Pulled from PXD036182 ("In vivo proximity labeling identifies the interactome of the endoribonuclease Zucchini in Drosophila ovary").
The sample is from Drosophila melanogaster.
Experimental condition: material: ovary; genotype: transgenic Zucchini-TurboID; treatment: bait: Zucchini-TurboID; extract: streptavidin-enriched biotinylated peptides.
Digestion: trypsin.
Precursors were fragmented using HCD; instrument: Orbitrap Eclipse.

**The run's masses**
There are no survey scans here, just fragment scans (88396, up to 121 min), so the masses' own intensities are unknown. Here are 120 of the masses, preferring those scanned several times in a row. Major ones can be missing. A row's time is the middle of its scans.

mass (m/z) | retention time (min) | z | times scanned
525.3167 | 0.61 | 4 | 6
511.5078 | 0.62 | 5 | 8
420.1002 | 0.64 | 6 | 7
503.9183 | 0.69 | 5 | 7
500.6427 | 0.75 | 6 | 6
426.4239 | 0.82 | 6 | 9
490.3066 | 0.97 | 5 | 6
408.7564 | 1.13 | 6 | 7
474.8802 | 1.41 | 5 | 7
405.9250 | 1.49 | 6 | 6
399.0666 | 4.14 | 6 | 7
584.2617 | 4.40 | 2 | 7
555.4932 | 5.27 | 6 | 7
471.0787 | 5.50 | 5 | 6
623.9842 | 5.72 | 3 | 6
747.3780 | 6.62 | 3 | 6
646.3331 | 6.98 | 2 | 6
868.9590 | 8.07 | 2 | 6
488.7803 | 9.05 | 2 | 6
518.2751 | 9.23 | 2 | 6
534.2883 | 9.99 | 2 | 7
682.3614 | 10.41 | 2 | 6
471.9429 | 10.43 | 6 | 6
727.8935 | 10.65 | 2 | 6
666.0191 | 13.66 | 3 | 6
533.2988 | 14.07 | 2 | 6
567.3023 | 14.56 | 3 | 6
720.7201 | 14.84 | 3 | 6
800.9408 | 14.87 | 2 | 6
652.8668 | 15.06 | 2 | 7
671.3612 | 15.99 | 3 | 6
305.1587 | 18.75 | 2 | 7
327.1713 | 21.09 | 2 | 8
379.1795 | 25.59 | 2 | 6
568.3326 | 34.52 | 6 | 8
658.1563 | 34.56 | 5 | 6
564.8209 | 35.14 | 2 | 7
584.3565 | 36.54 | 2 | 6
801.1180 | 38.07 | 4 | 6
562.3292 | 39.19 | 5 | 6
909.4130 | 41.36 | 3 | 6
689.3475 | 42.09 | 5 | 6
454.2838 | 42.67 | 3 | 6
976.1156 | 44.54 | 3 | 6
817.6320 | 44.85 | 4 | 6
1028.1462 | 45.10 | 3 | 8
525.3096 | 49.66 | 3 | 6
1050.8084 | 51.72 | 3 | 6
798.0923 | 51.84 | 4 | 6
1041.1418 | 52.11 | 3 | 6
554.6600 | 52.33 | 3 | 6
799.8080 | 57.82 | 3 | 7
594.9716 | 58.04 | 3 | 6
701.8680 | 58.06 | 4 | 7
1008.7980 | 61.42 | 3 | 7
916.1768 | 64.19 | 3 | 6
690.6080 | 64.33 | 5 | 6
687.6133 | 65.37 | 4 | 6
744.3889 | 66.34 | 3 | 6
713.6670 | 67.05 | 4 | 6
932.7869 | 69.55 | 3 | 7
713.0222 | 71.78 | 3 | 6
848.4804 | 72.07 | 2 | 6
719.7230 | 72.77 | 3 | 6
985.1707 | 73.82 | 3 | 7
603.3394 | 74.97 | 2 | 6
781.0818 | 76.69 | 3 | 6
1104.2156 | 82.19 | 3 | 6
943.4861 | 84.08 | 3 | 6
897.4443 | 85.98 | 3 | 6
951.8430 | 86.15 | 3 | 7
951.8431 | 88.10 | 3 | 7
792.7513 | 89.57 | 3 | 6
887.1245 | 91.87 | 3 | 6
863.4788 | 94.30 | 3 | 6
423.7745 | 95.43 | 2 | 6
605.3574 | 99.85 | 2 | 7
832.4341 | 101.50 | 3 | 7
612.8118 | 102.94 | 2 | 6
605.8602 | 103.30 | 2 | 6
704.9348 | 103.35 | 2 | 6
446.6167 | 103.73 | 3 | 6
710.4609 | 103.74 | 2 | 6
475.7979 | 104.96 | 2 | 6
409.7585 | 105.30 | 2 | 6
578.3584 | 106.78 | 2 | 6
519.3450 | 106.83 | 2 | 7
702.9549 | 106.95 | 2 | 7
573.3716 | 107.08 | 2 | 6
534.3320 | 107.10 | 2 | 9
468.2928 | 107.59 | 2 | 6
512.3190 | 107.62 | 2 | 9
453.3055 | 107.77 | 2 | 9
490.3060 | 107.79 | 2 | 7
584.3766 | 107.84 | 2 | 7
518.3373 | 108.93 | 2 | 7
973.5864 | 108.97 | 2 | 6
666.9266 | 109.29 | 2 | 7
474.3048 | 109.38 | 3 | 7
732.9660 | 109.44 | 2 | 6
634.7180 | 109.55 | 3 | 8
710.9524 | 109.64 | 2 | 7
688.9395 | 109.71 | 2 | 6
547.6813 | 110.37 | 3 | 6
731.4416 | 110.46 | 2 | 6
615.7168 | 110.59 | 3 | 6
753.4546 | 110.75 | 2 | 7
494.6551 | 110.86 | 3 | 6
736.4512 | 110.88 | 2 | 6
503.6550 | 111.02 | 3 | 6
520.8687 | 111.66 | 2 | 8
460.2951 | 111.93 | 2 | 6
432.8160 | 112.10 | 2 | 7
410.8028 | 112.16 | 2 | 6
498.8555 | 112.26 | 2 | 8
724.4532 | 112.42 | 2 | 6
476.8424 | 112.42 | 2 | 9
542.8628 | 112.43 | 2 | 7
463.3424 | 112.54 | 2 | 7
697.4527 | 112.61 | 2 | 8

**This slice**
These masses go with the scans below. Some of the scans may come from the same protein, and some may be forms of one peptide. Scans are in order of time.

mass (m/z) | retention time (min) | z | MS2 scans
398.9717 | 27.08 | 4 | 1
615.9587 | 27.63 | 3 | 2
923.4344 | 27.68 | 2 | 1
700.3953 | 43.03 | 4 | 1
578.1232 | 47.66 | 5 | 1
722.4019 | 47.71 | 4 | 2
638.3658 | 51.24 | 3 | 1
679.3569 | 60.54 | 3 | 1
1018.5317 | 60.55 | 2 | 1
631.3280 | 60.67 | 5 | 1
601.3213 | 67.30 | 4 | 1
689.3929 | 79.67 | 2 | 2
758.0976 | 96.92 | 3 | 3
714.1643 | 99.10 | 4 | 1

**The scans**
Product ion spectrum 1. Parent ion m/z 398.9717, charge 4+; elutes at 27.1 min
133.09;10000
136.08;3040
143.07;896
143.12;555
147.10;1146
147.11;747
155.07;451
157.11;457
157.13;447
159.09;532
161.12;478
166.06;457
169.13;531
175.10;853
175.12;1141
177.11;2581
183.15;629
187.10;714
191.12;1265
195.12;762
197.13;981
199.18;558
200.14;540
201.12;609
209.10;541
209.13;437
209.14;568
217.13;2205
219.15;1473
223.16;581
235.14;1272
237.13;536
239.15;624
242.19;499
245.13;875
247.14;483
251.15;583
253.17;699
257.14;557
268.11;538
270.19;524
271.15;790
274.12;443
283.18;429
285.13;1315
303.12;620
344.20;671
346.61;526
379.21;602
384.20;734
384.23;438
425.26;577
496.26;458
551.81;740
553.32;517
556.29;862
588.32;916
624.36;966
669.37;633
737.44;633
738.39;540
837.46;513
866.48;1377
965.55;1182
Proposed peptide: PFVFHVELHRPSK, 99%
Peak identities: 147.11 is y1 | 217.13 is a2 | 245.13 is b2 | 344.20 is b3 | 551.81 is y9²⁺ | 624.36 is y5 | 737.44 is y6 | 866.48 is y7 | 965.55 is y8

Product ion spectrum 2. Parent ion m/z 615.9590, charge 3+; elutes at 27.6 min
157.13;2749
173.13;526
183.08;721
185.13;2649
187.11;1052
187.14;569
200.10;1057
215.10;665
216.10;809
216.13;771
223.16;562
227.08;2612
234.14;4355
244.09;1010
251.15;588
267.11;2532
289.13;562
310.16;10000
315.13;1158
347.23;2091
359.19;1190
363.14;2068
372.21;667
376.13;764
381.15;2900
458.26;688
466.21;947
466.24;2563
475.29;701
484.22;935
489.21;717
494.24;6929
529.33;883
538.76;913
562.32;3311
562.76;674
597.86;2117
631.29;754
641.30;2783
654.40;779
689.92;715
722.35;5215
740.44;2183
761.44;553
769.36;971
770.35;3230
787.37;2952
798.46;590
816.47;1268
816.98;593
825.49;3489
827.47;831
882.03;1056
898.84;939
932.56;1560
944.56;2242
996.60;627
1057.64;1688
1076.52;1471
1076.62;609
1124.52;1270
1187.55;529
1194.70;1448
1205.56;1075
Proposed peptide: HENIFEK(+226.08)C(+57.02)SQLSK, 90%
Peak identities: 216.10 is internal SQ | 216.13 is y2-H2O | 234.14 is y2 | 244.09 is internal EN | 267.11 is b2 | 347.23 is y3 | 363.14 is b3-H2O | 376.13 is internal C(+57.02)SQ | 381.15 is b3 | 458.26 is y4-NH3 | 466.21 is internal EK(+226.08)-H2O | 466.24 is a4 | 475.29 is y4 | 484.22 is internal EK(+226.08) | 489.21 is internal C(+57.02)SQL | 494.24 is b4 | 538.76 is y7²⁺ | 562.32 is y5 | 562.76 is b7²⁺ | 631.29 is internal FEK(+226.08) | 641.30 is b5 | 722.35 is y6 | 770.35 is b6 | 1076.52 is y7 | 1124.52 is b7 | 1187.55 is y8-H2O | 1205.56 is y8

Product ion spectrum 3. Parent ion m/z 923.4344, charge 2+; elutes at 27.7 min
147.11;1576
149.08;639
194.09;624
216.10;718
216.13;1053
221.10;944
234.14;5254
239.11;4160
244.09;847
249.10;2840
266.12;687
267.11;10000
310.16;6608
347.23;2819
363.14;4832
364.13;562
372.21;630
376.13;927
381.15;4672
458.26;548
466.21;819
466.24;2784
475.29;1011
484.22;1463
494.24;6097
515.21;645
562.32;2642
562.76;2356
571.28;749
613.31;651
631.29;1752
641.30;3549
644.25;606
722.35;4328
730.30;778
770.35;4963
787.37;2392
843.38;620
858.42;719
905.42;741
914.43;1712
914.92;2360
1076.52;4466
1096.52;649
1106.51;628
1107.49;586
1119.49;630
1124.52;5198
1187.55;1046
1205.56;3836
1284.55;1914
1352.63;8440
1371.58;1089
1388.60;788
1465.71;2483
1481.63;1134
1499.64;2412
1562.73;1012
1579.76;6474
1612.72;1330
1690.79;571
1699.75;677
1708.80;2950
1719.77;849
Same neutral mass as scan 2, at another charge and at about the same time. Shared peaks include scan 2's b7²⁺, y2, y3, y4, y5, y6, y7 and y8.
Proposed peptide: HENIFEK(+226.08)C(+57.02)SQLSK, 90%
Peak identities: 147.11 is y1 | 216.10 is internal SQ | 216.13 is y2-H2O | 234.14 is y2 | 239.11 is a2 | 244.09 is internal EN | 249.10 is b2-H2O | 267.11 is b2 | 347.23 is y3 | 363.14 is b3-H2O | 364.13 is b3-NH3 | 376.13 is internal C(+57.02)SQ | 381.15 is b3 | 458.26 is y4-NH3 | 466.21 is internal EK(+226.08)-H2O | 466.24 is a4 | 475.29 is y4 | 484.22 is internal EK(+226.08) | 494.24 is b4 | 515.21 is internal K(+226.08)C(+57.02) | 562.32 is y5 | 562.76 is b7²⁺ | 613.31 is a5 | 631.29 is internal FEK(+226.08) | 641.30 is b5 | 644.25 is internal EK(+226.08)C(+57.02) | 722.35 is y6 | 730.30 is internal K(+226.08)C(+57.02)SQ | 770.35 is b6 | 914.43 is prec-H2O²⁺ | 914.92 is prec-NH3²⁺ | 1076.52 is y7 | 1096.52 is a7 | 1106.51 is b7-H2O | 1107.49 is b7-NH3 | 1124.52 is b7 | 1187.55 is y8-H2O | 1205.56 is y8 | 1284.55 is b8 | 1352.63 is y9 | 1371.58 is b9 | 1465.71 is y10 | 1481.63 is b10-H2O | 1499.64 is b10 | 1562.73 is y11-NH3 | 1579.76 is y11 | 1612.72 is b11 | 1690.79 is y12-H2O | 1699.75 is b12 | 1708.80 is y12

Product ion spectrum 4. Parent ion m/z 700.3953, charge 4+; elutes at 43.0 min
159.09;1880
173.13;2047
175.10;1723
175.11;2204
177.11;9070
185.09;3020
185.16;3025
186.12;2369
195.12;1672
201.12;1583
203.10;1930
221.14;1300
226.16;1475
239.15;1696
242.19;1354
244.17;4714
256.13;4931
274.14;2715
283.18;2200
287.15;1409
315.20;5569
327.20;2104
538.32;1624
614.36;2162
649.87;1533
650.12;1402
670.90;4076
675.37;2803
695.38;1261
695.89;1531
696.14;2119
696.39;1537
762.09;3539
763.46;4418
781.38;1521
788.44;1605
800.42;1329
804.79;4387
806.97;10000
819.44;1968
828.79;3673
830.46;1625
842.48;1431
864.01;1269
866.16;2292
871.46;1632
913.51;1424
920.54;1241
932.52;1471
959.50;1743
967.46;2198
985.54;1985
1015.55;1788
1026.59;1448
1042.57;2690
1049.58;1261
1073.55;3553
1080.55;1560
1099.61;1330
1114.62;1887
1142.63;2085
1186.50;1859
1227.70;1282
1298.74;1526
Proposed peptide: TTALKSIDENLSGKLLVLTRSQDAPK, 99%
Peak identities: 173.13 is internal SI-CO | 175.11 is a2 | 185.09 is b2-H2O | 186.12 is internal GK | 201.12 is internal SI | 203.10 is b2 | 226.16 is y2-H2O | 242.19 is internal LK | 244.17 is y2 | 256.13 is b3-H2O | 274.14 is b3 | 315.20 is y3 | 538.32 is y15³⁺ | 614.36 is y11²⁺ | 649.87 is y24⁴⁺ | 650.12 is y24⁴⁺ isotope | 670.90 is y12²⁺ | 695.38 is y19³⁺ | 695.89 is prec-H2O⁴⁺ | 696.14 is prec-NH3⁴⁺ | 696.39 is prec-NH3⁴⁺ isotope | 762.09 is y21³⁺ | 763.46 is y14²⁺ | 804.79 is y22³⁺ | 806.97 is y15²⁺ | 828.79 is b23³⁺ | 830.46 is b8 | 842.48 is y23³⁺ | 866.16 is y24³⁺ | 920.54 is y17²⁺ | 959.50 is b9 | 1015.55 is y9 | 1042.57 is y19²⁺ | 1073.55 is b10 | 1114.62 is y10 | 1142.63 is y21²⁺ | 1227.70 is y11 | 1298.74 is y24²⁺

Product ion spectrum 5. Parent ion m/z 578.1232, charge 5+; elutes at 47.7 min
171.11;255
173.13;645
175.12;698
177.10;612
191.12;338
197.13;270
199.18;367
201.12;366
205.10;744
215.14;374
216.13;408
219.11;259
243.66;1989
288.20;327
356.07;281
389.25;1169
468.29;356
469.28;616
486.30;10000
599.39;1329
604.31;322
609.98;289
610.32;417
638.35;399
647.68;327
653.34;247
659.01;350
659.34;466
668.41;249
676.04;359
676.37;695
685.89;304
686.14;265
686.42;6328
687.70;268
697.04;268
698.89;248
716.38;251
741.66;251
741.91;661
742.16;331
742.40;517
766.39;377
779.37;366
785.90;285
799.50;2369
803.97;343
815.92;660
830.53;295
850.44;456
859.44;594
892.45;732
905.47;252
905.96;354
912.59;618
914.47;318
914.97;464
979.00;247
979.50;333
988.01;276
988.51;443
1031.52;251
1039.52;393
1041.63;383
Proposed peptide: FGNSSKASLFLQHNVSKEIISLPTLR, 99%
Peak identities: 173.13 is internal SL-CO | 175.12 is y1 | 177.10 is a2 | 197.13 is internal TL-H2O | 201.12 is internal SL | 205.10 is b2 | 215.14 is internal TL | 216.13 is internal SK | 243.66 is y4²⁺ | 288.20 is y2 | 389.25 is y3 | 468.29 is y4-H2O | 469.28 is y4-NH3 | 486.30 is y4 | 599.39 is y5 | 659.01 is b18³⁺ | 659.34 is b18³⁺ isotope | 668.41 is y6-H2O | 686.42 is y6 | 766.39 is b14²⁺ | 779.37 is b8 | 799.50 is y7 | 803.97 is y14²⁺ | 815.92 is b15²⁺ | 850.44 is b16-H2O²⁺ | 859.44 is b16²⁺ | 892.45 is b9 | 912.59 is y8 | 914.47 is b17-H2O²⁺ | 914.97 is b17-NH3²⁺ | 979.00 is b18-H2O²⁺ | 979.50 is b18-NH3²⁺ | 988.01 is b18²⁺ | 988.51 is b18²⁺ isotope | 1039.52 is b10 | 1041.63 is y9

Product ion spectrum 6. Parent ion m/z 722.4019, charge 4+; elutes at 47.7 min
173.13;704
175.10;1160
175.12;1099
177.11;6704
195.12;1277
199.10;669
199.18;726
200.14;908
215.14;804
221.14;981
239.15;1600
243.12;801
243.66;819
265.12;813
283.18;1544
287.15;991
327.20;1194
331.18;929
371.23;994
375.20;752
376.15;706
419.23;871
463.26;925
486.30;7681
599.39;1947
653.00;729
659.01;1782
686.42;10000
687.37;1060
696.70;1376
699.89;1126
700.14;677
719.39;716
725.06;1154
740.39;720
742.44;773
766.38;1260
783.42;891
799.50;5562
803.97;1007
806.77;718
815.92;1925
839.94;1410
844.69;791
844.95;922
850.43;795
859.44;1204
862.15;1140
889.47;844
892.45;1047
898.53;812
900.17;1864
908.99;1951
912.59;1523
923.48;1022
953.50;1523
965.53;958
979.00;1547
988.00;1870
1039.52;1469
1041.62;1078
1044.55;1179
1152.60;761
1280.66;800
Same neutral mass as scan 5, in a different charge state and at about the same time. Shared peaks include scan 5's y4, y4²⁺, y5, y6, y7, y8, y9 and y14²⁺.
Proposed peptide: FGNSSKASLFLQHNVSKEIISLPTLR, 99%
Peak identities: 175.12 is y1 | 200.14 is internal KA | 215.14 is internal TL | 243.66 is y4²⁺ | 371.23 is internal KEI | 419.23 is internal ASLF | 486.30 is y4 | 599.39 is y5 | 659.01 is b18³⁺ | 686.42 is y6 | 696.70 is b19³⁺ | 766.38 is b14²⁺ | 799.50 is y7 | 803.97 is y14²⁺ | 815.92 is b15²⁺ | 850.43 is b16-H2O²⁺ | 859.44 is b16²⁺ | 892.45 is b9 | 912.59 is y8 | 923.48 is b17²⁺ | 979.00 is b18-H2O²⁺ | 988.00 is b18²⁺ | 1039.52 is b10 | 1041.62 is y9 | 1044.55 is b19²⁺ | 1152.60 is b11 | 1280.66 is b12

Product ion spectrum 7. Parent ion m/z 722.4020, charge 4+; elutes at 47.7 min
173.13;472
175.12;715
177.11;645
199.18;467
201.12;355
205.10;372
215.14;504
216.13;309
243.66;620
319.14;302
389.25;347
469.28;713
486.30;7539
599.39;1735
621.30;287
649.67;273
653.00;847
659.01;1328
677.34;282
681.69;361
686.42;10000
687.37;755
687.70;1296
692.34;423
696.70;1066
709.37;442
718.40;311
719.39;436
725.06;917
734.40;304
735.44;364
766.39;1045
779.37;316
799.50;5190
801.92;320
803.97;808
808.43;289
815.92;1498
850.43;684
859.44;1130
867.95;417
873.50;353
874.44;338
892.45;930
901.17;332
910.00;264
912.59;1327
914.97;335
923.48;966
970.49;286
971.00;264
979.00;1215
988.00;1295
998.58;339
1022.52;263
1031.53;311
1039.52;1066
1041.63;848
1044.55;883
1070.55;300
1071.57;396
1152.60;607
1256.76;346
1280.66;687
The same precursor as scan 6 and at about the same time. Shared peaks include scan 6's y4, y4²⁺, y5, y6, y7, y8, y9 and y14²⁺.
Proposed peptide: FGNSSKASLFLQHNVSKEIISLPTLR, 99%
Peak identities: 173.13 is internal SL-CO | 175.12 is y1 | 201.12 is internal SL | 205.10 is b2 | 215.14 is internal TL | 216.13 is internal SK | 243.66 is y4²⁺ | 319.14 is b3 | 389.25 is y3 | 469.28 is y4-NH3 | 486.30 is y4 | 599.39 is y5 | 621.30 is b6 | 659.01 is b18³⁺ | 686.42 is y6 | 692.34 is b7 | 696.70 is b19³⁺ | 709.37 is b13²⁺ | 734.40 is b20³⁺ | 735.44 is y13²⁺ | 766.39 is b14²⁺ | 779.37 is b8 | 799.50 is y7 | 803.97 is y14²⁺ | 815.92 is b15²⁺ | 850.43 is b16-H2O²⁺ | 859.44 is b16²⁺ | 874.44 is b9-H2O | 892.45 is b9 | 912.59 is y8 | 914.97 is b17-NH3²⁺ | 923.48 is b17²⁺ | 979.00 is b18-H2O²⁺ | 988.00 is b18²⁺ | 1039.52 is b10 | 1041.63 is y9 | 1044.55 is b19²⁺ | 1152.60 is b11 | 1256.76 is y11 | 1280.66 is b12

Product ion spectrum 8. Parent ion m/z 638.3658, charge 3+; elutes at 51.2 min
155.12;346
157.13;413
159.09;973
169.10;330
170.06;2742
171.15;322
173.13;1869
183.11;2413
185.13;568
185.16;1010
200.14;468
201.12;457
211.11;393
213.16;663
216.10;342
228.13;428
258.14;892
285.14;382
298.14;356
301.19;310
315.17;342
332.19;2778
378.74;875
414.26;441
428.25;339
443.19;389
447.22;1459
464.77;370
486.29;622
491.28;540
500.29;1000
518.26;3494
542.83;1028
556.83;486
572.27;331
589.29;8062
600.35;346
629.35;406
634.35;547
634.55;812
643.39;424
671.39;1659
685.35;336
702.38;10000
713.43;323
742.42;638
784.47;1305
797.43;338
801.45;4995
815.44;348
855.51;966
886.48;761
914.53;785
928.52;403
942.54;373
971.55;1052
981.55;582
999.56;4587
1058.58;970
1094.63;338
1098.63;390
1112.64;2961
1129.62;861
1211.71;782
Proposed peptide: APFKNLIASGLVLAADGQK, 99%
Peak identities: 157.13 is internal IA-CO | 169.10 is b2 | 185.13 is internal IA | 185.16 is internal LV-CO | 200.14 is internal NL-CO | 213.16 is internal LV | 216.10 is internal ASG | 228.13 is internal NL | 258.14 is y2-NH3 | 315.17 is y3-NH3 | 332.19 is y3 | 428.25 is b8²⁺ | 447.22 is y4 | 491.28 is b10-H2O²⁺ | 500.29 is b10²⁺ | 518.26 is y5 | 556.83 is b11²⁺ | 572.27 is y6-NH3 | 589.29 is y6 | 600.35 is internal PFKNL | 643.39 is a6 | 671.39 is b6 | 685.35 is y7-NH3 | 702.38 is y7 | 713.43 is internal PFKNLI | 784.47 is b7 | 801.45 is y8 | 855.51 is b8 | 914.53 is y9 | 942.54 is b9 | 971.55 is y10 | 981.55 is b10-H2O | 999.56 is b10 | 1058.58 is y11 | 1094.63 is b11-H2O | 1112.64 is b11 | 1129.62 is y12 | 1211.71 is b12

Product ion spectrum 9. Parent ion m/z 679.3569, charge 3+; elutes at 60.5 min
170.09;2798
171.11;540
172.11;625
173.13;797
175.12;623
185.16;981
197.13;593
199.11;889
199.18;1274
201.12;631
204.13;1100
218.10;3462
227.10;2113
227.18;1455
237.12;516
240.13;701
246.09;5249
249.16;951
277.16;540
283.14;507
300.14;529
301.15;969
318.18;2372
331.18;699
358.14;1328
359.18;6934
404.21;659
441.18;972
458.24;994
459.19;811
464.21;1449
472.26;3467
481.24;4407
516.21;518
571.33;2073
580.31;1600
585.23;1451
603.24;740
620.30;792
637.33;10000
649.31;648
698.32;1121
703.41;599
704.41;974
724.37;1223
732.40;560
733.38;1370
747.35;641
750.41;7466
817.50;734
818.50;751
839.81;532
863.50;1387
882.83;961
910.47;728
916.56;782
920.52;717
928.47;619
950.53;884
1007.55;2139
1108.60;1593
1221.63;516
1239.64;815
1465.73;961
Proposed peptide: NMIIVPEMTGSIIGVYNGK, 99%
Peak identities: 171.11 is internal IG | 173.13 is internal SI-CO | 197.13 is internal VP | 199.11 is internal PE-CO | 199.18 is internal II-CO | 201.12 is internal SI | 204.13 is y2 | 218.10 is a2 | 227.10 is internal PE | 227.18 is internal II | 246.09 is b2 | 301.15 is y3-NH3 | 318.18 is y3 | 331.18 is a3 | 358.14 is internal PEM | 359.18 is b3 | 459.19 is internal PEMT | 464.21 is y4-NH3 | 472.26 is b4 | 481.24 is y4 | 516.21 is internal PEMTG | 571.33 is b5 | 580.31 is y5 | 603.24 is internal PEMTGS | 620.30 is y6-NH3 | 637.33 is y6 | 724.37 is y14-H2O²⁺ | 733.38 is y14²⁺ | 750.41 is y7 | 863.50 is y8 | 928.47 is b8 | 950.53 is y9 | 1007.55 is y10 | 1108.60 is y11 | 1221.63 is y12-H2O | 1239.64 is y12 | 1465.73 is y14

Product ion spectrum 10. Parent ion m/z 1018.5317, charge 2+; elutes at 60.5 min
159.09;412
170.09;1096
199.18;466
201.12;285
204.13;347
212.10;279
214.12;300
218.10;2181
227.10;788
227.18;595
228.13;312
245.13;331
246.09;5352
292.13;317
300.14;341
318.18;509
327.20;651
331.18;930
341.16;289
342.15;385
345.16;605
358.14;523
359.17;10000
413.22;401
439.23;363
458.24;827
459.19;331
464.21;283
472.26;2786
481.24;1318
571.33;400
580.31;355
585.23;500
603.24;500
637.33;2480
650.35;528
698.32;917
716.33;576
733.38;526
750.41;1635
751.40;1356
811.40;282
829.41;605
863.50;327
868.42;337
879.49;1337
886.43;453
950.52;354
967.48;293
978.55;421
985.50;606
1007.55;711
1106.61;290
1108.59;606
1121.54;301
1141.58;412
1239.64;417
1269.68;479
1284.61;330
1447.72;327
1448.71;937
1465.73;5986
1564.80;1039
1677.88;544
The same neutral mass as scan 9, in a different charge state and at about the same time. The peaks in common include that scan's y7, y8, y9, y10, y11, y12, y14 and y14²⁺.
Proposed peptide: NMIIVPEMTGSIIGVYNGK, 99%
Peak identities: 199.18 is internal II-CO | 201.12 is internal SI | 204.13 is y2 | 218.10 is a2 | 227.10 is internal PE | 227.18 is internal II | 245.13 is internal MI | 246.09 is b2 | 318.18 is y3 | 331.18 is a3 | 341.16 is b3-H2O | 342.15 is b3-NH3 | 358.14 is internal PEM | 359.17 is b3 | 459.19 is internal PEMT | 464.21 is y4-NH3 | 472.26 is b4 | 481.24 is y4 | 571.33 is b5 | 580.31 is y5 | 603.24 is internal PEMTGS | 637.33 is y6 | 733.38 is y14²⁺ | 750.41 is y7 | 863.50 is y8 | 950.52 is y9 | 1007.55 is y10 | 1108.59 is y11 | 1239.64 is y12 | 1447.72 is y14-H2O | 1448.71 is y14-NH3 | 1465.73 is y14 | 1564.80 is y15 | 1677.88 is y16

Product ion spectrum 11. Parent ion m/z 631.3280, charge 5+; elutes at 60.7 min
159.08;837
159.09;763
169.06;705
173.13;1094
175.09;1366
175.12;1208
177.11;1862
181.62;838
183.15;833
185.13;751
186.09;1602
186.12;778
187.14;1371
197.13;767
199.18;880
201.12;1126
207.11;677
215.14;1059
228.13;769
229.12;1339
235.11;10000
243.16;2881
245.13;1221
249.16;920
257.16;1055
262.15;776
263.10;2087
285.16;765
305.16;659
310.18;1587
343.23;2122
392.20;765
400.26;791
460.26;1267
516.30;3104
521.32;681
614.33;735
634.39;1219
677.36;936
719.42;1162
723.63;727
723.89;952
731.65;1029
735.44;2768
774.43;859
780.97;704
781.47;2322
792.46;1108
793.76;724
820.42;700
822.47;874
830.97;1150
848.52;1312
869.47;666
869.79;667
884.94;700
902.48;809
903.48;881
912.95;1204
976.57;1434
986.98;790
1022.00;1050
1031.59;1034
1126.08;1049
Proposed peptide: DFGQVEVKPEMIGH(+57.02)YLGEFALTYKPVK, 15% or DFGQVEVK(+57.02)PEMIGHYLGEFALTYKPVK, 10% or something else, 75%
Peak identities under the best match: 235.11 is a2 | 263.10 is b2 | 285.16 is internal GQV | 343.23 is y3 | 634.39 is y5 | 735.44 is y6 | 848.52 is y7 | 869.47 is y22³⁺ | 902.48 is y23³⁺

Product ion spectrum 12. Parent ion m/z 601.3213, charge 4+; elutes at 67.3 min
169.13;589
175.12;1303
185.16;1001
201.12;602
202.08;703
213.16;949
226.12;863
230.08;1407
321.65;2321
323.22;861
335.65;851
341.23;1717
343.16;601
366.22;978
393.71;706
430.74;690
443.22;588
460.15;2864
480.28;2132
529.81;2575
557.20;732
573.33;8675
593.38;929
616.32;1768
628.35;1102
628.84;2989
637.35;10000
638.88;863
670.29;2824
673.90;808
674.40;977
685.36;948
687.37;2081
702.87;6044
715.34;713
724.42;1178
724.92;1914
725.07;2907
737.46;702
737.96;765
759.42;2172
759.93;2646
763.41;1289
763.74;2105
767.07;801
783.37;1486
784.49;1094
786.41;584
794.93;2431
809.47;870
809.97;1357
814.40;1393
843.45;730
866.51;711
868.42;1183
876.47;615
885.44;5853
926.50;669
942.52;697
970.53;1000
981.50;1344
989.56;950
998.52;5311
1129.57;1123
Proposed peptide: NDIERSVALMQSVVELGRVMR, 99%
Peak identities: 175.12 is y1 | 202.08 is a2 | 230.08 is b2 | 343.16 is b3 | 366.22 is y6²⁺ | 430.74 is y7²⁺ | 443.22 is b8²⁺ | 480.28 is y8²⁺ | 529.81 is y9²⁺ | 573.33 is y10²⁺ | 628.35 is y11-H2O²⁺ | 628.84 is y11-NH3²⁺ | 637.35 is y11²⁺ | 687.37 is y18³⁺ | 702.87 is y12²⁺ | 715.34 is b6 | 725.07 is y19³⁺ | 759.42 is y13²⁺ | 763.41 is y20³⁺ | 763.74 is y20³⁺ isotope | 786.41 is a7 | 794.93 is y14²⁺ | 814.40 is b7 | 843.45 is y7-NH3 | 868.42 is b8-NH3 | 885.44 is b8 | 942.52 is y8-NH3 | 970.53 is a9 | 981.50 is b9-NH3 | 998.52 is b9 | 1129.57 is b10

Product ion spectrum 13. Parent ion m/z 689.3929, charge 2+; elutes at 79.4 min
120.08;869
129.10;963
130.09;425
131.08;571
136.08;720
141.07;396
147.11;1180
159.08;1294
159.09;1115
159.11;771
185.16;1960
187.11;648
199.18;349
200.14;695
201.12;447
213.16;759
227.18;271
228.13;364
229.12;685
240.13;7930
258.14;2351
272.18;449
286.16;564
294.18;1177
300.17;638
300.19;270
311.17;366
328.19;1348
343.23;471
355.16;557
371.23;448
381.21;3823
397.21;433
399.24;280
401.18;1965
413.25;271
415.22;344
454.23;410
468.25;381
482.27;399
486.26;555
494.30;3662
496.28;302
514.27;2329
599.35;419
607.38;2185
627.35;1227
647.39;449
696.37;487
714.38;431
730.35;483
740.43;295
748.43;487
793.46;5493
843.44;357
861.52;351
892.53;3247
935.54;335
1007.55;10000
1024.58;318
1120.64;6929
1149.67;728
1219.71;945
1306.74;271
Proposed peptide: ASVIDVWILSFK, 99%
Peak identities: 120.08 is imm. F | 129.10 is y1-H2O | 130.09 is y1-NH3 | 131.08 is a2 | 141.07 is b2-H2O | 147.11 is y1 | 159.08 is b2 | 159.09 is imm. W | 159.11 is internal SV-CO | 185.16 is internal VI-CO | 187.11 is internal SV | 199.18 is internal IL-CO | 201.12 is internal LS | 213.16 is internal VI | 227.18 is internal IL | 229.12 is internal ID | 240.13 is b3-H2O | 258.14 is b3 | 272.18 is internal WI-CO | 286.16 is internal VW | 294.18 is y2 | 300.17 is internal WI | 300.19 is internal SVI | 328.19 is internal VID | 343.23 is a4 | 371.23 is b4 | 381.21 is y3 | 399.24 is internal VWI | 401.18 is internal DVW | 413.25 is internal WIL | 415.22 is internal SVID | 468.25 is b5-H2O | 494.30 is y4 | 514.27 is internal IDVW | 607.38 is y5 | 793.46 is y6 | 892.53 is y7 | 1007.55 is y8 | 1120.64 is y9 | 1219.71 is y10 | 1306.74 is y11

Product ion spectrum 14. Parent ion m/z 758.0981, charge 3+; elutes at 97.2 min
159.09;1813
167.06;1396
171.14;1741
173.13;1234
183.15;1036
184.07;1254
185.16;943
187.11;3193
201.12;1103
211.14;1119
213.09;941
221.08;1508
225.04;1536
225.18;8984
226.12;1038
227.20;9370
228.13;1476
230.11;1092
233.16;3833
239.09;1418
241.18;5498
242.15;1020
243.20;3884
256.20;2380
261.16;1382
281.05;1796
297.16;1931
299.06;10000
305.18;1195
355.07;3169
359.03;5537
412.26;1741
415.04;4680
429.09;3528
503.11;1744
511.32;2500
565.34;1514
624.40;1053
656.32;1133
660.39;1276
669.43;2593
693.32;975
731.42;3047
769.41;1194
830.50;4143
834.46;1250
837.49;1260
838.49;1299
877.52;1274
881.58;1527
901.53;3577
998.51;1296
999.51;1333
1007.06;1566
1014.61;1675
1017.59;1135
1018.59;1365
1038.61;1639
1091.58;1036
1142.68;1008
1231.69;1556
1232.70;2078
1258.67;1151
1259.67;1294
Proposed peptide: LFPDKDSLLTGALAVAELIASK, 90%
Peak identities: 201.12 is y4-NH3²⁺ | 233.16 is a2 | 261.16 is b2 | 305.18 is y3 | 660.39 is y6 | 731.42 is y7 | 830.50 is y8 | 901.53 is y9 | 1014.61 is y10 | 1142.68 is y12 | 1258.67 is b12 | 1259.67 is b12 isotope

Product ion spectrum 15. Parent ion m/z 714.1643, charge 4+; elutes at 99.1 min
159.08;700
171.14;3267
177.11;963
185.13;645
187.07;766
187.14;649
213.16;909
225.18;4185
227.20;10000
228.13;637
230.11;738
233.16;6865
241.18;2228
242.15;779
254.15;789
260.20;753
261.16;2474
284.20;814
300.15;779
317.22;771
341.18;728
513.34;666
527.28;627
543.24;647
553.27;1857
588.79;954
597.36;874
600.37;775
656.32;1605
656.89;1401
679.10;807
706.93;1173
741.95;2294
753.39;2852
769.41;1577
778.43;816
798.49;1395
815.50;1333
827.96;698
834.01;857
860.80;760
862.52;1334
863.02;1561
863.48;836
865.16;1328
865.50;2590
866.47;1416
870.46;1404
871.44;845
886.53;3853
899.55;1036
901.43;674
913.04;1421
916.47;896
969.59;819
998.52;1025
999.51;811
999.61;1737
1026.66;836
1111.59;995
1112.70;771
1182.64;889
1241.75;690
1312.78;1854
Relative to scan 14, this peptide measures about 581.36 Da heavier. Shared peaks include scan 14's b2. Shifted by that mass: that scan's y3 to 886.53 (y9 here), y6 to 1241.75 (y12 here), y7 to 1312.78 (y13 here).
Proposed peptide: LFPDKDSLLTGALAVAELIASKSPVAVK, 99%
Peak identities: 230.11 is internal TGA | 233.16 is a2 | 242.15 is internal GAL | 261.16 is b2 | 284.20 is internal LAV | 300.15 is internal VAE | 317.22 is y3 | 341.18 is internal PDK | 513.34 is y5 | 543.24 is internal PDKDS | 600.37 is y6 | 656.32 is internal PDKDSL | 656.89 is y13²⁺ | 741.95 is y15²⁺ | 798.49 is y16²⁺ | 815.50 is y8 | 834.01 is y17²⁺ | 862.52 is y18²⁺ | 863.02 is y18²⁺ isotope | 865.16 is y26³⁺ | 865.50 is y26³⁺ isotope | 886.53 is y9 | 913.04 is y19²⁺ | 916.47 is b8 | 969.59 is y20²⁺ | 999.61 is y10 | 1112.70 is y11 | 1241.75 is y12 | 1312.78 is y13

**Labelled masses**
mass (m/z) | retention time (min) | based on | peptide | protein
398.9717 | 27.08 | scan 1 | PFVFHVELHRPSK | Delta(3,5)-Delta(2,4)-dienoyl-CoA isomerase, mitochondrial (Q9W5W8)
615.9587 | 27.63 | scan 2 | HENIFEK(+226.08)C(+57.02)SQLSK | IleRS
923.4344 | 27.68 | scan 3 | HENIFEK(+226.08)C(+57.02)SQLSK | IleRS
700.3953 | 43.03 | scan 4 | TTALKSIDENLSGKLLVLTRSQDAPK | IleRS
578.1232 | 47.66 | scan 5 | FGNSSKASLFLQHNVSKEIISLPTLR | IleRS
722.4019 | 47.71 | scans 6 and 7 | FGNSSKASLFLQHNVSKEIISLPTLR | IleRS
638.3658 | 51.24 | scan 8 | APFKNLIASGLVLAADGQK | IleRS
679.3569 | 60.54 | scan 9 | NMIIVPEMTGSIIGVYNGK | RpS15
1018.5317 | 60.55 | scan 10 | NMIIVPEMTGSIIGVYNGK | RpS15
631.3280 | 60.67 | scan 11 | DFGQVEVKPEMIGH(+57.02)YLGEFALTYKPVK (only a guess) | RpS15, if the peptide is right
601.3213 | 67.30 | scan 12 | NDIERSVALMQSVVELGRVMR | IleRS
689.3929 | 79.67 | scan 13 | ASVIDVWILSFK | IleRS
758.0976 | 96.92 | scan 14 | LFPDKDSLLTGALAVAELIASK | Delta(3,5)-Delta(2,4)-dienoyl-CoA isomerase, mitochondrial (Q9W5W8)
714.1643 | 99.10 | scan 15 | LFPDKDSLLTGALAVAELIASKSPVAVK | Delta(3,5)-Delta(2,4)-dienoyl-CoA isomerase, mitochondrial (Q9W5W8)

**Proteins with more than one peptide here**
- Scans 1, 14 and 15: 3 peptides of Delta(3,5)-Delta(2,4)-dienoyl-CoA isomerase, mitochondrial (Dmel\CG9577, Q9W5W8). These scans cover residues 50-62 and 232-259 of its 312 residues.
- Scans 2, 3, 4, 5, 6, 7, 8, 12 and 13: 6 peptides of Isoleucine--tRNA ligase, cytoplasmic (IleRS, Q8MSW0). These scans cover residues 32-44, 592-610, 705-716, 830-850, 1119-1144 and 1169-1194 of its 1229 residues.